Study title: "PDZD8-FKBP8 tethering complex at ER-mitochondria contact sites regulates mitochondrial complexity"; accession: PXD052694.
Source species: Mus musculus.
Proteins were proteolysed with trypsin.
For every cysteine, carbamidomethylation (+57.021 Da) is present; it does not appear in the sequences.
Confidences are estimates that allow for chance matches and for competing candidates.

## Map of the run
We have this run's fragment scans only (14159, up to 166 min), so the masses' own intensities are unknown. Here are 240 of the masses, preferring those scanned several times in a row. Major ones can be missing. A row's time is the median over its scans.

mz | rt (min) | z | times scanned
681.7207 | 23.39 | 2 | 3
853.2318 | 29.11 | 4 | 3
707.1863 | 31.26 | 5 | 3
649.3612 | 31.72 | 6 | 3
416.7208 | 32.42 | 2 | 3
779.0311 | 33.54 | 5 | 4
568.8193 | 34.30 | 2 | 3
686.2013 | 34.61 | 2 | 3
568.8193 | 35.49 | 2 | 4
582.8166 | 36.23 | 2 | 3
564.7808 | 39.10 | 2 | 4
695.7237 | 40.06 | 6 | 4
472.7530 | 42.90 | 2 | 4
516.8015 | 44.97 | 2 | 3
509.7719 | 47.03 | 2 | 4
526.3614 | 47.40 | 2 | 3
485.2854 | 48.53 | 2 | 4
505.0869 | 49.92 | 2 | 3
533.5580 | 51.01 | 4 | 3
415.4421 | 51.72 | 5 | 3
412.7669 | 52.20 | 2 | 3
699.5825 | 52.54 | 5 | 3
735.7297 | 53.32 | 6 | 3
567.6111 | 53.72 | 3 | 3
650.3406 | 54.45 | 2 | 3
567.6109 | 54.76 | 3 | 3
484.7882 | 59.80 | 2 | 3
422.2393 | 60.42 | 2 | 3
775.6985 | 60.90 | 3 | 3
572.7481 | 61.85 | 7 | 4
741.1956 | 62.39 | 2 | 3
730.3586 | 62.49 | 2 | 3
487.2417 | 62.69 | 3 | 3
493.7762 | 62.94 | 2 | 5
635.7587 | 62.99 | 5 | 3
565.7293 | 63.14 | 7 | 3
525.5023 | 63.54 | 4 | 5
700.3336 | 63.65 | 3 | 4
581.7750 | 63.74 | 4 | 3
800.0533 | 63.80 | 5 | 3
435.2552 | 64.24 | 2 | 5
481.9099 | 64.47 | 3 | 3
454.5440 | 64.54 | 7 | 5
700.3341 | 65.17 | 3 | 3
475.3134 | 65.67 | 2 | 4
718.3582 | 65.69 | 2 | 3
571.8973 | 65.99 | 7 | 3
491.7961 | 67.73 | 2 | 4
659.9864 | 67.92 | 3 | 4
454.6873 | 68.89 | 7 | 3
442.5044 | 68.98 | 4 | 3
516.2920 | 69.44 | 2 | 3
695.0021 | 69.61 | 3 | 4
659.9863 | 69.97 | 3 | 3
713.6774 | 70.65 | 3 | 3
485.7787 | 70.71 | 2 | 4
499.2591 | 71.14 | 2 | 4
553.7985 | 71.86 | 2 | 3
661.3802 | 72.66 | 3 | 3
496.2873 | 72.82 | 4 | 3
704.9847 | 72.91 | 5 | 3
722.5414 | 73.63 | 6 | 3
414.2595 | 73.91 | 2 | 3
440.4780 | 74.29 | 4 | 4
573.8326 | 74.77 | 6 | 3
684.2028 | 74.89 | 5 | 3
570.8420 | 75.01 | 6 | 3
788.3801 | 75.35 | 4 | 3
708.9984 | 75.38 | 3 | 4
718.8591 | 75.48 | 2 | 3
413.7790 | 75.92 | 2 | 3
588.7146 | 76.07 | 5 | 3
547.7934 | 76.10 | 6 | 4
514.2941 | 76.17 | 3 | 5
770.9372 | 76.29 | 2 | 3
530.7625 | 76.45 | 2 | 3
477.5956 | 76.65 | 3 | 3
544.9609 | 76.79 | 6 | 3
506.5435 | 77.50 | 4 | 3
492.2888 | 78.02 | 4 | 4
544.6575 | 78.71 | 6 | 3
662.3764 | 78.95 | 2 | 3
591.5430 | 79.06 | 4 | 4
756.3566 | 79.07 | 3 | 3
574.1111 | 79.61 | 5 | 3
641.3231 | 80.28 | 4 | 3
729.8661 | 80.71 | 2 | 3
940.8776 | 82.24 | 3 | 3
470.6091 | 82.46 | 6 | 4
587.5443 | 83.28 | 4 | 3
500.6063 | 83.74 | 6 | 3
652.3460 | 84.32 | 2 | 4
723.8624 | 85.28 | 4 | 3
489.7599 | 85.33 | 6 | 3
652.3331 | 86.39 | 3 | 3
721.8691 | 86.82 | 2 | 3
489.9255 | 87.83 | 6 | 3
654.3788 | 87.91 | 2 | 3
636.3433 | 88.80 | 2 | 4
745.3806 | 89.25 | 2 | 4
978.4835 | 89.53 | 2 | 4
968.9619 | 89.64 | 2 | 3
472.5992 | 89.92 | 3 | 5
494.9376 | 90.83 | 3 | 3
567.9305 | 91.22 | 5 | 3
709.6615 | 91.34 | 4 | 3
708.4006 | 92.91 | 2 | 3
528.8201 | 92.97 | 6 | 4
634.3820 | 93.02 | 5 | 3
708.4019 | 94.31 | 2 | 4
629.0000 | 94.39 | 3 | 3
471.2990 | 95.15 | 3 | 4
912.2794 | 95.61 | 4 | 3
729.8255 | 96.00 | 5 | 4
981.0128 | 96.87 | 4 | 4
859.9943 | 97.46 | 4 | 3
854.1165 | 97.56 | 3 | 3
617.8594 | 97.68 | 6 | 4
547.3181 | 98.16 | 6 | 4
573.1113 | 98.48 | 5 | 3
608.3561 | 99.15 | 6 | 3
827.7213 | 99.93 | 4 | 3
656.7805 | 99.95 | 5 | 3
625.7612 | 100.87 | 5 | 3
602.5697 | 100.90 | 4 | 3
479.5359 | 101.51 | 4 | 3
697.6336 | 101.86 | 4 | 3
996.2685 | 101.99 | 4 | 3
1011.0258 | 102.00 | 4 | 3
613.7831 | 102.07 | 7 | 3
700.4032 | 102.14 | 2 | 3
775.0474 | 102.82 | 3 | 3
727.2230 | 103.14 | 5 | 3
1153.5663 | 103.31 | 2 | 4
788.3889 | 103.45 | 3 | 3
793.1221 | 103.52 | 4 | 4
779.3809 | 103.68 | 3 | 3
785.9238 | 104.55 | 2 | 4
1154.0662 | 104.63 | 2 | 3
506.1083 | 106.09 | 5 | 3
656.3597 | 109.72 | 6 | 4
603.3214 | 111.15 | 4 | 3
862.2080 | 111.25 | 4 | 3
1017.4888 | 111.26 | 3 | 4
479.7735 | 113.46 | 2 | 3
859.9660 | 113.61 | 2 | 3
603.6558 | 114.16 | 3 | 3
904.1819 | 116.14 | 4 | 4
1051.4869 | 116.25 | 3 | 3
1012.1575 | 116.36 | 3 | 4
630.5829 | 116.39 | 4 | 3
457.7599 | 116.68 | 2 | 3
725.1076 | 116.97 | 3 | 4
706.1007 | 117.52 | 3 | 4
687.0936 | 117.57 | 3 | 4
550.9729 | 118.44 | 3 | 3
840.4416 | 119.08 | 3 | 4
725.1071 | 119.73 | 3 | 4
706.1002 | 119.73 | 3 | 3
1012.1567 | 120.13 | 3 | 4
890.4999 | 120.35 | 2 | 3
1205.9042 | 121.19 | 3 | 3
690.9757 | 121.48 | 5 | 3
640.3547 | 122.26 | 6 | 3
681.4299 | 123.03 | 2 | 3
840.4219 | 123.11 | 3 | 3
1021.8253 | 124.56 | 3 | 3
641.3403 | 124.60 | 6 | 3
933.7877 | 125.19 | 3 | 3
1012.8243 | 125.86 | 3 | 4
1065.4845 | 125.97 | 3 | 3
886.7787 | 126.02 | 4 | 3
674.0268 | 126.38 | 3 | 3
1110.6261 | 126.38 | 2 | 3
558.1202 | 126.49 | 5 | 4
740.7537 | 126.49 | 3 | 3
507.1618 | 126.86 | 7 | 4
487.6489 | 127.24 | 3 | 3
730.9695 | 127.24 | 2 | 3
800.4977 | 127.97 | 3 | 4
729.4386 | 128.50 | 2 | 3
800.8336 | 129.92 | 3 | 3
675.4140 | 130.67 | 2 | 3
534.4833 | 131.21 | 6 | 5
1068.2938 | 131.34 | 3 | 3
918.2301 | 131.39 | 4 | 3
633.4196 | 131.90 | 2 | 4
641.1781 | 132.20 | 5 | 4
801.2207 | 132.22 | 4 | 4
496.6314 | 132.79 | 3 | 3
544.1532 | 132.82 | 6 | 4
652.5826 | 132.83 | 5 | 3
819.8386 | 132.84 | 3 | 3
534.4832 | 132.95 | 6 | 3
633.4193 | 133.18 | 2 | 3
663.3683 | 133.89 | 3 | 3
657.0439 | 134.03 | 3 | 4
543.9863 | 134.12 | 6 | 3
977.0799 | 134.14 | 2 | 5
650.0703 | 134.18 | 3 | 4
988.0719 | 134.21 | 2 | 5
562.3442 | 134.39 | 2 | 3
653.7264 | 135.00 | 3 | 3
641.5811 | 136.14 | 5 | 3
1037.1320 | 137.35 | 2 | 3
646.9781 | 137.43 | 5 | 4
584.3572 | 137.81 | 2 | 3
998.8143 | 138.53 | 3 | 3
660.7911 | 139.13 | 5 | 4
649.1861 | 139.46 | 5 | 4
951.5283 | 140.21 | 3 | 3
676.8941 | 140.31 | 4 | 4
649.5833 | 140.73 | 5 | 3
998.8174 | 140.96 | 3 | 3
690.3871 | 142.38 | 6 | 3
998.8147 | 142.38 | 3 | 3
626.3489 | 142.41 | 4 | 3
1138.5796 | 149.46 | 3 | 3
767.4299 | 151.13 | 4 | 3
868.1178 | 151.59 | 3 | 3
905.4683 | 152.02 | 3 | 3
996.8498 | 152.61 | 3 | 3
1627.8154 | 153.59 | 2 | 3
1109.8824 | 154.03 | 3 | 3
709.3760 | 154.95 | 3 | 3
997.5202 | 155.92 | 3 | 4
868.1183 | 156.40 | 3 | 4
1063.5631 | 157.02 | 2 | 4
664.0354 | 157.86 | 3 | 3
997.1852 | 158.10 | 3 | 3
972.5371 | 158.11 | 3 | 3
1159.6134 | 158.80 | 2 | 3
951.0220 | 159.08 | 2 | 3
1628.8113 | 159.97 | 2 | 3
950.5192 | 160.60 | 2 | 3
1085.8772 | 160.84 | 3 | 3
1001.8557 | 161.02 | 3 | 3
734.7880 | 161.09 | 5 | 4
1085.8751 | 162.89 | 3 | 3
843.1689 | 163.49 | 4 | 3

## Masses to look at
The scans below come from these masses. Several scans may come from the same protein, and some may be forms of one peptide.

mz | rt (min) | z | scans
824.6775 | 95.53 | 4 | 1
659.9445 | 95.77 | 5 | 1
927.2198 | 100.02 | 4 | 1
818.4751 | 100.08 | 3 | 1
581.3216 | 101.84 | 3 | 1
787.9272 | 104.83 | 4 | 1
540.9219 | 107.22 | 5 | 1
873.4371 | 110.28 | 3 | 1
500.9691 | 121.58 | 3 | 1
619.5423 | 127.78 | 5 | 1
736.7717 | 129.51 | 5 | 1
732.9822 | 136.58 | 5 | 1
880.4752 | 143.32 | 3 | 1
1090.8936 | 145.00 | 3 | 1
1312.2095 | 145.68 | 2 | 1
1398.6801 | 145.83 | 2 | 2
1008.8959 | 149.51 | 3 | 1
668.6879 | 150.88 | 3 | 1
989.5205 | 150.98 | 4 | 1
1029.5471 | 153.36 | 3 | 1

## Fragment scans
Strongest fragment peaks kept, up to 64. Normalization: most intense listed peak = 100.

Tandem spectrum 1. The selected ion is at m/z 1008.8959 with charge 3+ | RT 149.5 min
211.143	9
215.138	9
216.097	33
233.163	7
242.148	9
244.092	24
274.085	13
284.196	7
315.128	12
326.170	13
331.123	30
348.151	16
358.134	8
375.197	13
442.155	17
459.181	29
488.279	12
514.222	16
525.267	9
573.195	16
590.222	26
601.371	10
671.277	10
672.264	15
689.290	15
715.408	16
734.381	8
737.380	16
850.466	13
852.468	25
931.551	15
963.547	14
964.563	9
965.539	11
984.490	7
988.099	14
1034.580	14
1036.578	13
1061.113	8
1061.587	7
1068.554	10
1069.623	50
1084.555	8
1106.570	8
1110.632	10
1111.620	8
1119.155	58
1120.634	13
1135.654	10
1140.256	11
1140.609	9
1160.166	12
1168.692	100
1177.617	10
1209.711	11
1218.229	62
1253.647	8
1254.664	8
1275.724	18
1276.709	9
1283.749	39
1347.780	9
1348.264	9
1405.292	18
Interpreted peaks:
mz,ion
216.10,b2
244.09,DQ internal
284.20,VAL internal
331.12,b3
358.13,NDQ internal
375.20,y3
442.16,b4-NH3
459.18,b4
488.28,y4
573.20,b5-NH3
590.22,b5
601.37,y5
671.28,b6-H2O
672.26,b6-NH3
689.29,b6
715.41,y6
852.47,y7
931.55,y17++
965.54,y8
988.10,y18++
1036.58,y9
1061.11,y19-NH3++
1069.62,y19++
1110.63,y20-NH3++
1119.16,y20++
1135.65,y10
1160.17,y21-NH3++
1168.69,y21++
1209.71,y22-NH3++
1218.23,y22++
1283.75,y23++
1347.78,y24++
1405.29,y25++
Ranked matches:
- TNDQMVVVYLASLIRSVVALHNLINNK (prob. 99%)

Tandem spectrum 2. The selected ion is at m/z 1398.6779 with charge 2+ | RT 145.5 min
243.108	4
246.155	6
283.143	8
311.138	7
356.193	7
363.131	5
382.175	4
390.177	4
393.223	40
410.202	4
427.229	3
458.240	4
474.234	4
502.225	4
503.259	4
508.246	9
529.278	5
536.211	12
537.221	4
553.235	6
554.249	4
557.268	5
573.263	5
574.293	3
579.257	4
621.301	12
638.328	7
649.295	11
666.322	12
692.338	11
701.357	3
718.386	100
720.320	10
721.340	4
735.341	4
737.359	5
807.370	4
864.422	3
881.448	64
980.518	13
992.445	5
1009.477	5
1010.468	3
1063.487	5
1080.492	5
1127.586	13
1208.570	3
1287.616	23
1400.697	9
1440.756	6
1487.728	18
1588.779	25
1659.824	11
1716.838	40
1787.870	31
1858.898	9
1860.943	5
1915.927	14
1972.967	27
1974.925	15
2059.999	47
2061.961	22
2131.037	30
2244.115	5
Interpreted peaks:
mz,ion
243.11,AGN internal
246.16,y2
283.14,a2
311.14,b2
356.19,AGNL internal
382.18,b3
390.18,FAGN internal
393.22,y3
508.25,y4
536.21,b5-NH3
553.24,b5
638.33,a6
649.30,b6-NH3
666.32,b6
701.36,y6-NH3
718.39,y6
737.36,b7
807.37,b8-NH3
864.42,y7-NH3
881.45,y7
980.52,y8
992.45,b11-NH3
1009.48,b11
1063.49,b12-NH3
1127.59,y9
1208.57,b14
1287.62,y10
1400.70,y11
1487.73,y12
1588.78,y13
1659.82,y14
1716.84,y15
1787.87,y16
1858.90,y17
1972.97,y19
2060.00,y20
2131.04,y21
2244.12,y22
Ranked matches:
- YFAGNLASGGAAGATSLCFVYPLDFAR (prob. 99%)

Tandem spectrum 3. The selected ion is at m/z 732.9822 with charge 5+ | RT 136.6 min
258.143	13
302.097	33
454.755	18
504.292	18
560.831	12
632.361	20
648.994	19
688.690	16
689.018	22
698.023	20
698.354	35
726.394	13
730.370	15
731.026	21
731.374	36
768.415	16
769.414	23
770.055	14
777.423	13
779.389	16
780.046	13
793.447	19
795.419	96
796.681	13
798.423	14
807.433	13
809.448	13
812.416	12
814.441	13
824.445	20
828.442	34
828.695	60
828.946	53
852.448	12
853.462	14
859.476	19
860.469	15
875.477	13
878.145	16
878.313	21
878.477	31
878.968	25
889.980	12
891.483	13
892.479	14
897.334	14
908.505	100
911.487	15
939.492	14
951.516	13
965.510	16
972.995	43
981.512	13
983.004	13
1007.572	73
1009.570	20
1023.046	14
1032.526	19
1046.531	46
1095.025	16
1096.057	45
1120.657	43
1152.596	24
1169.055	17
Interpreted peaks:
mz,ion
302.10,b3
454.76,y7++
504.29,y8++
560.83,y9++
632.36,y5
795.42,y6
878.48,y16++
891.48,y7-NH3
892.48,y7-NH3 isotope
908.51,y7
1007.57,y8
1120.66,y9
Ranked matches:
- DEGANAFFK(+42.01)GAWSNVLRGM(+15.99)GGAFVLVLYDEIKK (prob. 60%)
- something unlisted (prob. 40%)

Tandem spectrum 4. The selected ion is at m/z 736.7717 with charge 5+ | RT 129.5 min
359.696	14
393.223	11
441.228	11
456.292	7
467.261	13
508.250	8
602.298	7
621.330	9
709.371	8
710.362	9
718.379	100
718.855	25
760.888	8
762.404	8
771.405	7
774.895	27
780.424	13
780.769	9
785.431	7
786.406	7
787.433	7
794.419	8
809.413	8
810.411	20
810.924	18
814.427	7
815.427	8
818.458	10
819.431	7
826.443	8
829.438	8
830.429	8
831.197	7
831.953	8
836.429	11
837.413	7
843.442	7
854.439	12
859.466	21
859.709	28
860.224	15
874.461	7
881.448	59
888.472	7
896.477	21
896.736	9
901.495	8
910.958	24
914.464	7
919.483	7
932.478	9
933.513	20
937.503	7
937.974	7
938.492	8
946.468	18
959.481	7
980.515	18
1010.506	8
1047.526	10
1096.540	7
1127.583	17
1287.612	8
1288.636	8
Interpreted peaks:
mz,ion
359.70,y6++
393.22,y3
441.23,y7++
508.25,y4
621.33,y5
718.38,y6
774.90,b12++
810.41,b13++
881.45,y7
910.96,b16++
946.47,b17++
980.52,y8
1010.51,b19++
1096.54,b21++
1127.58,y9
1287.61,y10
Ranked matches:
- HKQFWRYFAGNLASGGAAGATSLCFVYPLDFAR selected as M+1 (prob. 90%)

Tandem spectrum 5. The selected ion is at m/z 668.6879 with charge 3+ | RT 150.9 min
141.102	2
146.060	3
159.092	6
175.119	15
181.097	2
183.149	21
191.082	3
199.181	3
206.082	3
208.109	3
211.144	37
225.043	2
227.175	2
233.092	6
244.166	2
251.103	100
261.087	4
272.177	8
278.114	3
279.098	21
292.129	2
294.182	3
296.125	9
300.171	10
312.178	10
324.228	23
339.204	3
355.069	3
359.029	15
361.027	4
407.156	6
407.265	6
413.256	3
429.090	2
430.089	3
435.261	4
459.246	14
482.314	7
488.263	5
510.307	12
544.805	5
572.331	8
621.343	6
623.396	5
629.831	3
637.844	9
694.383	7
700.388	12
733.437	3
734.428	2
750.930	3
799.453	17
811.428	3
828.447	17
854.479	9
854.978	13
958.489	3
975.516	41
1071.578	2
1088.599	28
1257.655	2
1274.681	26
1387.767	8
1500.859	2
Interpreted peaks:
mz,ion
159.09,W immonium
175.12,y1
183.15,PL-CO internal
199.18,LL-CO internal
211.14,PL internal
227.18,LL internal
251.10,a2
261.09,b2-H2O
272.18,LW-CO internal
279.10,b2
292.13,YQ internal
300.17,LW internal
312.18,y2
324.23,PLL internal
339.20,QPL internal
407.16,b3
413.26,LLW internal
459.25,y3
488.26,y7++
510.31,PLLW internal
544.81,y8++
572.33,y4
623.40,PLLWI internal
637.84,y9++
694.38,y10++
700.39,y5
750.93,y11++
799.45,y12++
811.43,y6-NH3
828.45,y6
854.98,y13-NH3++
958.49,y7-NH3
975.52,y7
1071.58,y8-NH3
1088.60,y8
1257.66,y9-NH3
1274.68,y9
1387.77,y10
1500.86,y11
Ranked matches:
- DYQPLLWIFQQLFHR (prob. 99%)

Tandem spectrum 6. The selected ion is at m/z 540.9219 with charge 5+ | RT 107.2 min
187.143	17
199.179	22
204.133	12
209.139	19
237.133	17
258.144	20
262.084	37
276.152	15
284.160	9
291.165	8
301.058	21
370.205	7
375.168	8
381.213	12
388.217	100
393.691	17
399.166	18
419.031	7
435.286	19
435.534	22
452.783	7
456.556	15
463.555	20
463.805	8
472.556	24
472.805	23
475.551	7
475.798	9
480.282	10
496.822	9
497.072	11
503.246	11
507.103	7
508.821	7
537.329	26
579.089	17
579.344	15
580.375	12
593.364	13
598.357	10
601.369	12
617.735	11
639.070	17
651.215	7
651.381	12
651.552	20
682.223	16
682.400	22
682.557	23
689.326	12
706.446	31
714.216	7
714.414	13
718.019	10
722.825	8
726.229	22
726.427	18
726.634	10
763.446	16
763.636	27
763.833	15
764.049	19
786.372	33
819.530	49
Interpreted peaks:
mz,ion
204.13,y2
209.14,a2
237.13,b2
291.17,y3
370.21,y4-H2O
388.22,y4
393.69,y7++
399.17,PWD internal
503.25,y5
508.82,b9++
537.33,b10++
601.37,b16+++
639.07,b17+++
689.33,y6
786.37,y7
819.53,b15-NH3++
Ranked matches:
- HVLLRQGVLGIKVKIM(+15.99)LPWDPSGK (prob. 90%)

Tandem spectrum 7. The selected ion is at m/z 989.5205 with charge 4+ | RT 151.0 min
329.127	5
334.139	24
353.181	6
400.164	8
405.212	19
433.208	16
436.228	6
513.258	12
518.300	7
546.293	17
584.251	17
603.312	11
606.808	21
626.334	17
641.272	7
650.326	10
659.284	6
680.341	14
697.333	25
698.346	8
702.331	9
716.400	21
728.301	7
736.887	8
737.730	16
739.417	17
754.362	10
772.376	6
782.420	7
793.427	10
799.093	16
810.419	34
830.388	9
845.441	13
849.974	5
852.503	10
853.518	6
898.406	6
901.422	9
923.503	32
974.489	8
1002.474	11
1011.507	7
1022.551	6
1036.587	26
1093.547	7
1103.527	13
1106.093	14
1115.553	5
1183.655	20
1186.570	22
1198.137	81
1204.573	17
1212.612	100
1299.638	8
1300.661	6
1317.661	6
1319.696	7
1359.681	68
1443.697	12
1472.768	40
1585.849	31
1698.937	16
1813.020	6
Interpreted peaks:
mz,ion
329.13,PAC internal
334.14,b3
353.18,PSPA internal
400.16,PACA internal
405.21,a4
433.21,b4
436.23,y3
518.30,a5
546.29,b5
584.25,PSPACA internal
603.31,b6
606.81,y10++
626.33,PACALL internal
680.34,y11++
702.33,y5
716.40,b7
736.89,y12++
737.73,y19+++
793.43,y13++
799.09,y21+++
830.39,y6
845.44,b8
849.97,y14++
901.42,y7
974.49,b9
1002.47,y8
1103.53,b10
1106.09,y19++
1115.55,y9
1186.57,b11-H2O
1198.14,y21++
1204.57,b11
1212.61,y10
1299.64,b12-H2O
1317.66,b12
1319.70,y24++
1359.68,y11
1443.70,b14-H2O
1472.77,y12
1585.85,y13
1698.94,y14
Ranked matches:
- FADVLGLEEETLGSVPSPACALLLLFPLTAQHENFR (prob. 90%)

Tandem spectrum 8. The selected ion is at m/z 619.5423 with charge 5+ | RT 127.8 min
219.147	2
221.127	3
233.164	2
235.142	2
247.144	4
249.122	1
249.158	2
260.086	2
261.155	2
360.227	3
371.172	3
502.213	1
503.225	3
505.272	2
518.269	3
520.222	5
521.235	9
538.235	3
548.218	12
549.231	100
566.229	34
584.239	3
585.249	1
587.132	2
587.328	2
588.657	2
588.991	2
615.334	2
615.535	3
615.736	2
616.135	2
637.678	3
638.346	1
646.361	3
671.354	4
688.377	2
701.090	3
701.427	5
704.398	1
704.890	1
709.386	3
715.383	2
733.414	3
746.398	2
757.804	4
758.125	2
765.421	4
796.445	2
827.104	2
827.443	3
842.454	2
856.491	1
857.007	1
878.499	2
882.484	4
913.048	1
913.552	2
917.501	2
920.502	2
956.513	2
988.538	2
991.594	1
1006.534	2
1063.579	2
Interpreted peaks:
mz,ion
261.16,y3
371.17,b3
518.27,y5
588.66,y17+++
588.99,y17+++ isotope
615.33,parent-H2O^5
615.54,parent-NH3^5
615.74,parent-NH3^5 isotope
637.68,y18+++
646.36,y6
671.35,y19+++
827.10,y23+++
827.44,y23+++ isotope
882.48,y17++
917.50,y9
988.54,y10
1006.53,y19++
Ranked matches:
- CPLLKPWALTFSYGRALQASALKAWGGK selected as M+3 (prob. 90%)

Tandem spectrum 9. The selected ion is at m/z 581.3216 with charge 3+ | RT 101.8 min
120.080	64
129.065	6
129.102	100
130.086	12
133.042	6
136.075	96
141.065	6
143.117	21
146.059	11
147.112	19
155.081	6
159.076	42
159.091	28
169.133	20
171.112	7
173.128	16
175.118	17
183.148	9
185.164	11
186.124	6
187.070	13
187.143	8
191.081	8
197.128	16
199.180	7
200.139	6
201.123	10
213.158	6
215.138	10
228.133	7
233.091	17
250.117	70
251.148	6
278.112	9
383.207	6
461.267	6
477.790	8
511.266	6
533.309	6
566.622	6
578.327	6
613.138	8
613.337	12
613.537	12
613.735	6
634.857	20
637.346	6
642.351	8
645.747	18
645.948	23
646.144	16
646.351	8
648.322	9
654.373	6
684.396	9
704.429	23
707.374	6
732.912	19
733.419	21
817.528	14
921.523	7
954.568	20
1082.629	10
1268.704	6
Interpreted peaks:
mz,ion
136.08,Y immonium
159.09,W immonium
175.12,y1
186.12,y3-H2O++
250.12,a2
278.11,b2
383.21,PVW internal
477.79,y8++
511.27,PVWQ internal
533.31,y9-NH3++
634.86,y10++
648.32,PVWQH internal
684.40,y11++
704.43,y6
732.91,y12++
733.42,y12++ isotope
954.57,y8
1082.63,y9
1268.70,y10
Ranked matches:
- NYPVWQHITLTTLR (prob. 90%)

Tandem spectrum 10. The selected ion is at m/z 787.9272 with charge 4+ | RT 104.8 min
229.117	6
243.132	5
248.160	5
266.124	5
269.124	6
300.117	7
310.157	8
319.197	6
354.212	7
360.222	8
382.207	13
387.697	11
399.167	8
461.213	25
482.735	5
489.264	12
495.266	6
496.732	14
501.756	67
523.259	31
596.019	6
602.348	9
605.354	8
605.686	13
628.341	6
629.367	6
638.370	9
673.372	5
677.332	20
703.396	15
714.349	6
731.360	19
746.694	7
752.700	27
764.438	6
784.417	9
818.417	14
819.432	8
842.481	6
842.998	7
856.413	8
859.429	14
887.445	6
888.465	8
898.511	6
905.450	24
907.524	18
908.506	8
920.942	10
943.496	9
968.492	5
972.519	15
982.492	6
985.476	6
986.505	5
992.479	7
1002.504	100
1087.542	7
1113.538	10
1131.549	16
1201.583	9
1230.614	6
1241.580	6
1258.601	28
Interpreted peaks:
mz,ion
300.12,PSD internal
360.22,y3
489.26,y4
501.76,y9++
602.35,y5
673.37,b19+++
703.40,y6
818.42,y7
887.45,y8-H2O
905.45,y8
968.49,b27+++
985.48,y9-NH3
1002.50,y9
1113.54,y10-H2O
1131.55,y10
1230.61,y11
Ranked matches:
- GGMQIFVKTLTGKTITLEVEPSDTIENVK (prob. 90%)

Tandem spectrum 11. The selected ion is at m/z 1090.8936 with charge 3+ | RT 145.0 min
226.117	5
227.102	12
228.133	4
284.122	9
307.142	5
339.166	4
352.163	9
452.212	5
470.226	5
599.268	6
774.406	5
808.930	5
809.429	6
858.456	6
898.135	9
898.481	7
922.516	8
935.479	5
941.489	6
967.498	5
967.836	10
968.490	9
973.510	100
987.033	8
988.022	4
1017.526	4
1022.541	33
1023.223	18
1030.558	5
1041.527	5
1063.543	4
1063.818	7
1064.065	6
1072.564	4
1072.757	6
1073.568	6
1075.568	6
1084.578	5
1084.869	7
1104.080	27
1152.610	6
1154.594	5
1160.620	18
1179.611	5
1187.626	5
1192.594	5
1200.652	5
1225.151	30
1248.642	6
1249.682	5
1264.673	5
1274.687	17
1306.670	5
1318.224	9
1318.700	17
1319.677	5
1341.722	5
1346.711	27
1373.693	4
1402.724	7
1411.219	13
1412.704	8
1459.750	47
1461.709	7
Interpreted peaks:
mz,ion
227.10,PE internal
284.12,PEG internal
352.16,b3
470.23,PEGSV internal
599.27,PEGSVE internal
774.41,y7
808.93,y15++
809.43,y15++ isotope
858.46,y16++
922.52,y17++
941.49,y9-NH3
987.03,y18++
1022.54,y19++
1041.53,y29+++
1084.87,parent-NH3+++
1104.08,y20++
1160.62,y21++
1225.15,y22++
1248.64,b23++
1274.69,y23++
1346.71,y25++
1402.72,y26-NH3++
1411.22,y26++
1459.75,y27++
Ranked matches:
- FGFPEGSVELYAEKVATRGLCAIAQAESLR selected as M+1 (prob. 90%)

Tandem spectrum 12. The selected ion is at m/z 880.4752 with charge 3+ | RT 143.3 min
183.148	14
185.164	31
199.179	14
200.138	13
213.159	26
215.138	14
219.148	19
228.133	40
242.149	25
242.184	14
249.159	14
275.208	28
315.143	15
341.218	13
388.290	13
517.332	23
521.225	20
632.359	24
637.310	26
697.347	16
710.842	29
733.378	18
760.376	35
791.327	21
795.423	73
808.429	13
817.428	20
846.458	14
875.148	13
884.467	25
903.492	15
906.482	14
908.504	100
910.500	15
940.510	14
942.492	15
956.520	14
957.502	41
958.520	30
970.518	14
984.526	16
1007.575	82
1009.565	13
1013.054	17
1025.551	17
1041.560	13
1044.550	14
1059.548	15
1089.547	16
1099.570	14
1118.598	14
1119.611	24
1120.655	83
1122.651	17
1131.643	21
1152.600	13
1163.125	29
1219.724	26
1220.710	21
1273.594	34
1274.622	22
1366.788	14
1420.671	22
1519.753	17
Interpreted peaks:
mz,ion
185.16,VL-CO internal
213.16,VL internal
242.18,IK internal
275.21,y2
315.14,b3
388.29,y3
517.33,y4
521.23,LYDE internal
632.36,y5
637.31,b13++
710.84,b14++
760.38,b15++
795.42,y6
884.47,b8
908.50,y7
956.52,y17++
1007.58,y8
1013.05,y18++
1119.61,y20++
1120.66,y9
1163.13,y21++
1219.72,y10
1273.59,b13
1366.79,y11
1420.67,b14
1519.75,b15
Ranked matches:
- GAWSNVLRGM(+15.99)GGAFVLVLYDEIKK (prob. 99%)

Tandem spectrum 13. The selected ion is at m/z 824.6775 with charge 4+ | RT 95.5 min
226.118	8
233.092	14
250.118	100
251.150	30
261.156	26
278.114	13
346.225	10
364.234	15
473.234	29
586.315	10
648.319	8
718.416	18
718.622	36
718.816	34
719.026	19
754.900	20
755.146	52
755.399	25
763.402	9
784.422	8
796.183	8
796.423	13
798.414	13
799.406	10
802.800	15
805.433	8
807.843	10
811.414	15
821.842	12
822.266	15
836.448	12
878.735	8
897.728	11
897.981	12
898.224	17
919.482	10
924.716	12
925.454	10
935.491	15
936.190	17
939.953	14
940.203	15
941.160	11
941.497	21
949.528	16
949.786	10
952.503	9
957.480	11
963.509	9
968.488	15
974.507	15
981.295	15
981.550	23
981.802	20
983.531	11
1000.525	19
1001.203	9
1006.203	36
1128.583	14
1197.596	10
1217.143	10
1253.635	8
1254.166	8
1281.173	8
Interpreted peaks:
mz,ion
250.12,a2
261.16,y2
278.11,b2
473.23,y4
586.32,y5
754.90,y26++++
755.15,y26++++ isotope
755.40,y26++++ 2nd isotope
784.42,b13++
941.16,b24+++
941.50,b24+++ isotope
974.51,b16++
1006.20,y26+++
1128.58,y20++
1253.64,b21-NH3++
Ranked matches:
- NYPVWQHITLTTLRSHFEANNGKLPDNK selected as M+2 (prob. 65%)
- NYPVWQHITLTTLRSHFEANN(+0.98)GKLPDNK selected as M+1 (prob. 10%)
- something unlisted (prob. 25%)
A deamidated peptide is hard to tell from a heavier isotope of the unmodified one.

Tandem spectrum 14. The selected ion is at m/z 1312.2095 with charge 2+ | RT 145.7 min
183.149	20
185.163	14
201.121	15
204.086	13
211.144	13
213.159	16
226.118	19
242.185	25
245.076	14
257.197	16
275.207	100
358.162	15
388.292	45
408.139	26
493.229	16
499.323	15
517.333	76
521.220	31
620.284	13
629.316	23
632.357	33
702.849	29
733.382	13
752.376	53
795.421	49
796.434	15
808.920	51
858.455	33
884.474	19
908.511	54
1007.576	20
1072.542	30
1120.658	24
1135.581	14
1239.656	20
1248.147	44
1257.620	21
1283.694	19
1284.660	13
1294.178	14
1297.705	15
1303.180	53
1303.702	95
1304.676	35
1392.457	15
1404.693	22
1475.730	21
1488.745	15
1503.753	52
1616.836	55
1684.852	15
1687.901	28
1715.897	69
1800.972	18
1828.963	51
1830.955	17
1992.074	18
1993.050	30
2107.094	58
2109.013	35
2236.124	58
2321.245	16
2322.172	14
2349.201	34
Compared with scan 12, the neutral mass is about 16.00 Da lighter. The peaks in common include scan 12's y2, y3, y4, y5, y6, y7, y8 and y9. Moved by the same mass, divided by the ion's charge: that scan's b13 to 1257.62, b13++ to 629.32, b14 to 1404.69, b14++ to 702.85, b15 to 1503.75.
Interpreted peaks:
mz,ion
185.16,VL-CO internal
213.16,VL internal
242.19,IK internal
245.08,DE internal
257.20,y2-H2O
275.21,y2
358.16,DEI internal
388.29,y3
408.14,YDE internal
499.32,y4-H2O
517.33,y4
521.22,LYDE internal
629.32,b13++
632.36,y5
702.85,b14++
752.38,b15++
795.42,y6
808.92,b16++
858.46,b17++
884.47,b8
908.51,y7
1007.58,y8
1072.54,b10
1120.66,y9
1239.66,y22-NH3++
1257.62,b13
1283.69,y23++
1303.18,parent-H2O++
1303.70,parent-NH3++
1404.69,b14
1503.75,b15
1616.84,b16
1687.90,a17
1715.90,b17
1828.96,b18
1992.07,b19
2107.09,b20
2236.12,b21
2349.20,b22
Ranked matches:
- GAWSNVLRGMGGAFVLVLYDEIKK (prob. 99%)

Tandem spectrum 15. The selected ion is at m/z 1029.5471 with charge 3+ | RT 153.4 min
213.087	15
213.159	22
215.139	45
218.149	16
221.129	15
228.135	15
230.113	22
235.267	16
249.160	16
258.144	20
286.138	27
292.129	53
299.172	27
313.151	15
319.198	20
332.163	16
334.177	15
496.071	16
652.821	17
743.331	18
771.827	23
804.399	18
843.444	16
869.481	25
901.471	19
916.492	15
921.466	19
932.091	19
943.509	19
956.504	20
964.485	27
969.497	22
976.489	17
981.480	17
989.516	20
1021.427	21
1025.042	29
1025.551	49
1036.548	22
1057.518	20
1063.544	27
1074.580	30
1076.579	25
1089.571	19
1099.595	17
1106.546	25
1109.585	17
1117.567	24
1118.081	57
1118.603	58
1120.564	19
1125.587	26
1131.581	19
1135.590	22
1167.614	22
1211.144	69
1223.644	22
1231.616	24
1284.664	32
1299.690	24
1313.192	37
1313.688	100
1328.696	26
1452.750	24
Interpreted peaks:
mz,ion
218.15,y2
292.13,GFS internal
299.17,QGI internal
319.20,y3
334.18,b3
1025.04,y18++
1025.55,y18++ isotope
1074.58,y19++
1109.59,y20-NH3++
1118.08,y20++
1167.61,b21++
1211.14,y22++
1284.66,y23++
1313.19,y24++
1313.69,y24++ isotope
Ranked matches:
- GLYQGFSVSVQGIIIYRAAYFGVYDTAK (prob. 90%)

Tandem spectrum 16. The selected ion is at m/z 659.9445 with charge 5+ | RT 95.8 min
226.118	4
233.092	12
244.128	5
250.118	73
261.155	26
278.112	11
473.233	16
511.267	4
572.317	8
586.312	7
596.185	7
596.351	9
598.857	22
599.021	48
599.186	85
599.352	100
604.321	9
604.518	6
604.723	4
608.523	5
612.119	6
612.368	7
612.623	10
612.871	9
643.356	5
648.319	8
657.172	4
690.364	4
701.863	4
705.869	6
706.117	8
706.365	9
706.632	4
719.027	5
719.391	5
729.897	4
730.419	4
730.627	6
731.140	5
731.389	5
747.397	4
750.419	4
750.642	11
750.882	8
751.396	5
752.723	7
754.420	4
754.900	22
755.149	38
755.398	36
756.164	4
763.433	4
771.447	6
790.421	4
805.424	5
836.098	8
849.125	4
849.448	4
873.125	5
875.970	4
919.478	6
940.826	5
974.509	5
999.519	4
Interpreted peaks:
mz,ion
244.13,y2-NH3
250.12,a2
261.16,y2
278.11,b2
473.23,y4
511.27,PVWQ internal
586.31,y5
604.32,b15+++
648.32,PVWQH internal
752.72,y20+++
790.42,y21+++
836.10,y22+++
940.83,y24+++
974.51,b16++
999.52,y9
Ranked matches:
- NYPVWQHITLTTLRSHFEANNGKLPDNK selected as M+2 (prob. 85%)
- something unlisted (prob. 15%)

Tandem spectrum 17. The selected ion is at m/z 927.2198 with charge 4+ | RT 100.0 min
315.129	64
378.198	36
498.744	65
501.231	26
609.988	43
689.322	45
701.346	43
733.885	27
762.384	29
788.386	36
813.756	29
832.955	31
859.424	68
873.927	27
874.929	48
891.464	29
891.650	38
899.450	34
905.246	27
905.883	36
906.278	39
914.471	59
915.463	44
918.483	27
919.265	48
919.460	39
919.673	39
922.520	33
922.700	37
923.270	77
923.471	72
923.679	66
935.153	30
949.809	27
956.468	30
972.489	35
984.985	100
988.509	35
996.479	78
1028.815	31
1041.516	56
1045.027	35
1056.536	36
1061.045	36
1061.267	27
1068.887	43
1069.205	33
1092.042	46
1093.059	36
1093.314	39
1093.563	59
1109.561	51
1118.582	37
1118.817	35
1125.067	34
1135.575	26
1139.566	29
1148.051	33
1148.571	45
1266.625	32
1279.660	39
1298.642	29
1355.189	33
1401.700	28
Interpreted peaks:
mz,ion
315.13,b3
498.74,y9++
501.23,b5
689.32,y6
788.39,y7
813.76,y23+++
859.42,y8
899.45,y17++
922.70,parent-NH3++++
956.47,y18++
984.99,y19++
988.51,b9
996.48,y9
1041.52,y20++
1068.89,y29+++
1092.04,y21++
1109.56,y10
1135.58,b10
1148.05,b21-H2O++
1148.57,b32+++
1266.63,b11
1279.66,y12
1298.64,b24++
1355.19,b25++
Ranked matches:
- GQEVSPKVYFMKQTIGNSCGTIGLIHAVANNQDK selected as M+1 (prob. 98%)

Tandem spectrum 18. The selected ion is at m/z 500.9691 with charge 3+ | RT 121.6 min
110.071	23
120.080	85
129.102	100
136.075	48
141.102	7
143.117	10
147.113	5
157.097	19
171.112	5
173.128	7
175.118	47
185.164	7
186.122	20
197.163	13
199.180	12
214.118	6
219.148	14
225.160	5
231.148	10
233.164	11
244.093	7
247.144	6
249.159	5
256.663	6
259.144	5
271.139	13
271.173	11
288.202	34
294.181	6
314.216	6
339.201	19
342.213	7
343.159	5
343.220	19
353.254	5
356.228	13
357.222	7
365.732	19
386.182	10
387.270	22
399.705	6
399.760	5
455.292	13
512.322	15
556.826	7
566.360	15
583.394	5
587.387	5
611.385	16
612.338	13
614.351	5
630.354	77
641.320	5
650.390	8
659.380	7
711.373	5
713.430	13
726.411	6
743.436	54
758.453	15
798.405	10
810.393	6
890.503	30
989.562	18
Interpreted peaks: none made
Ranked matches: unidentified

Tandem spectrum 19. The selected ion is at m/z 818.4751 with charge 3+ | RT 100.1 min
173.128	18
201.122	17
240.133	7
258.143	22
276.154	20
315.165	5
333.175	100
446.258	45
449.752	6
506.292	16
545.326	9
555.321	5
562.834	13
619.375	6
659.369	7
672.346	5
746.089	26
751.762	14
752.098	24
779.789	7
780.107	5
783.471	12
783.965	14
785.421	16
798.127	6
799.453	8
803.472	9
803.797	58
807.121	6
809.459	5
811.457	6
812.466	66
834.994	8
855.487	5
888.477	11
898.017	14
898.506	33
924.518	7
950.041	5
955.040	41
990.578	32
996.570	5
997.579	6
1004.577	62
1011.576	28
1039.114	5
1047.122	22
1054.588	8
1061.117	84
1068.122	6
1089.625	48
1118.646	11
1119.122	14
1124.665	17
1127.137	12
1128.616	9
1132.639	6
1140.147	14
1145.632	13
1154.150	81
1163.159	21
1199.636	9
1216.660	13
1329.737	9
Interpreted peaks:
mz,ion
173.13,a2
201.12,b2
258.14,y2-H2O
276.15,y2
315.17,y3-H2O
333.18,y3
446.26,y4
449.75,b8++
506.29,b9++
545.33,y5
555.32,b5
562.83,b10++
619.38,b11++
659.37,y6
751.76,y20+++
752.10,y20+++ isotope
783.47,b14++
783.97,b14++ isotope
785.42,b7
812.47,parent-H2O+++
834.99,y15++
888.48,y8
898.02,b16++
898.51,b8
950.04,y17++
955.04,b17++
1004.58,b18++
1011.58,b9
1061.12,b19++
1089.63,b20++
1124.67,b10
1127.14,y20++
1145.63,y10
1154.15,b21++
1199.64,y11-NH3
1216.66,y11
1329.74,y12
Ranked matches:
- VTPTRTEIIILATRTQNVLGEK (prob. 99%)

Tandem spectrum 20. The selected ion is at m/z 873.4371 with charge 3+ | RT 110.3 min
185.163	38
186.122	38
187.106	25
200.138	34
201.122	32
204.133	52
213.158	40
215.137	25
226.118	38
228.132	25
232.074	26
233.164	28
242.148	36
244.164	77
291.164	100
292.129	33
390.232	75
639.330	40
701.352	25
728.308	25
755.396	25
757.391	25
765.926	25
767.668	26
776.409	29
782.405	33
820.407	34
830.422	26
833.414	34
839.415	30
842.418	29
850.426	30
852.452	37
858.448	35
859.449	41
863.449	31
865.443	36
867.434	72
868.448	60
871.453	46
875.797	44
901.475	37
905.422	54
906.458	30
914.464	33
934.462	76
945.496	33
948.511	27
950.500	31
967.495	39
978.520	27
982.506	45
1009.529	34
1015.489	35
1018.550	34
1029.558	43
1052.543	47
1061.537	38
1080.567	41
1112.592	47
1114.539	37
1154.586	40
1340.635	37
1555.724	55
Interpreted peaks:
mz,ion
186.12,y2-H2O
187.11,y2-NH3
204.13,y2
232.07,b2
291.16,y3
390.23,y4
639.33,y13++
820.41,b7
833.41,b15-H2O++
842.42,b15++
859.45,y8-H2O
867.43,parent-NH3+++
934.46,y9
967.50,b8
1080.57,b9
1114.54,b20++
1340.64,b11
1555.72,b14
Ranked matches:
- ACYGVLRFIMESGAKGCEVVVSGK selected as M+1 (prob. 90%)

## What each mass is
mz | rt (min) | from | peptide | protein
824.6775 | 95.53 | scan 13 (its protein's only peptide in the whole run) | NYPVWQHITLTTLRSHFEANNGKLPDNK selected as M+2 (uncertain) | Lars1, if the peptide is right (rests on one peptide)
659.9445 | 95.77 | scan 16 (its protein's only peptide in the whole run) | NYPVWQHITLTTLRSHFEANNGKLPDNK selected as M+2 | Lars1 (rests on one peptide)
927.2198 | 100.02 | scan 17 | GQEVSPKVYFMKQTIGNSCGTIGLIHAVANNQDK selected as M+1 | Uchl1
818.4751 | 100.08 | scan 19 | VTPTRTEIIILATRTQNVLGEK | Rps3
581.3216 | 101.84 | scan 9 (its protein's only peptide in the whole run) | NYPVWQHITLTTLR | Lars1 (rests on one peptide)
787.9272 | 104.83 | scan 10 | GGMQIFVKTLTGKTITLEVEPSDTIENVK | Ubc (or a close relative)
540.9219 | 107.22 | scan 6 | HVLLRQGVLGIKVKIM(+15.99)LPWDPSGK | Rps3
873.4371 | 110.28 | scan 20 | ACYGVLRFIMESGAKGCEVVVSGK selected as M+1 | Rps3
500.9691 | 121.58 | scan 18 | unassigned | -
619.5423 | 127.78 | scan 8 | CPLLKPWALTFSYGRALQASALKAWGGK selected as M+3 | Aldoa
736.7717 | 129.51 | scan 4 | HKQFWRYFAGNLASGGAAGATSLCFVYPLDFAR selected as M+1 | Slc25a4
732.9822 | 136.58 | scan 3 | DEGANAFFK(+42.01)GAWSNVLRGM(+15.99)GGAFVLVLYDEIKK (uncertain) | Slc25a4, if the peptide is right
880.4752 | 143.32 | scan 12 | GAWSNVLRGM(+15.99)GGAFVLVLYDEIKK | Slc25a4 (or a close relative)
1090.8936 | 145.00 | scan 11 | FGFPEGSVELYAEKVATRGLCAIAQAESLR selected as M+1 | Rps3
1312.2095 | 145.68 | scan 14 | GAWSNVLRGMGGAFVLVLYDEIKK | Slc25a4 (or a close relative)
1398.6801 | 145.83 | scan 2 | YFAGNLASGGAAGATSLCFVYPLDFAR | Slc25a4 (or a close relative)
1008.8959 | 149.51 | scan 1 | TNDQMVVVYLASLIRSVVALHNLINNK | Psmd7
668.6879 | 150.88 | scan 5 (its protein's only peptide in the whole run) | DYQPLLWIFQQLFHR | Ftsj3 (rests on one peptide)
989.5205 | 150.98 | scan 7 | FADVLGLEEETLGSVPSPACALLLLFPLTAQHENFR | Uchl1
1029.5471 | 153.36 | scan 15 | GLYQGFSVSVQGIIIYRAAYFGVYDTAK | Slc25a4

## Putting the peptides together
- Scans 2, 4, 12, 14 and 15: 4 peptides of ADP/ATP translocase 1 (Slc25a4, P48962). These scans cover residues 106-138, 172-199 and 273-296 of its 298 residues. 2 of the peptides could also come from a close relative. Scan 3 may belong here too.
- Scans 6, 11, 19 and 20: 4 peptides of Small ribosomal subunit protein uS3 (Rps3, P62908). These scans cover residues 41-62, 77-106, 118-141 and 174-197 of its 243 residues.
- Scans 7 and 17: 2 peptides of Ubiquitin carboxyl-terminal hydrolase isozyme L1 (Uchl1, Q9R0P9). These scans cover residues 28-63 and 72-105 of its 223 residues.
- Scans 9 and 16: 2 peptides of Leucine--tRNA ligase, cytoplasmic (Lars1, Q8BMJ2). These scans cover residues 945-972 of its 1178 residues. Scan 13 may belong here too.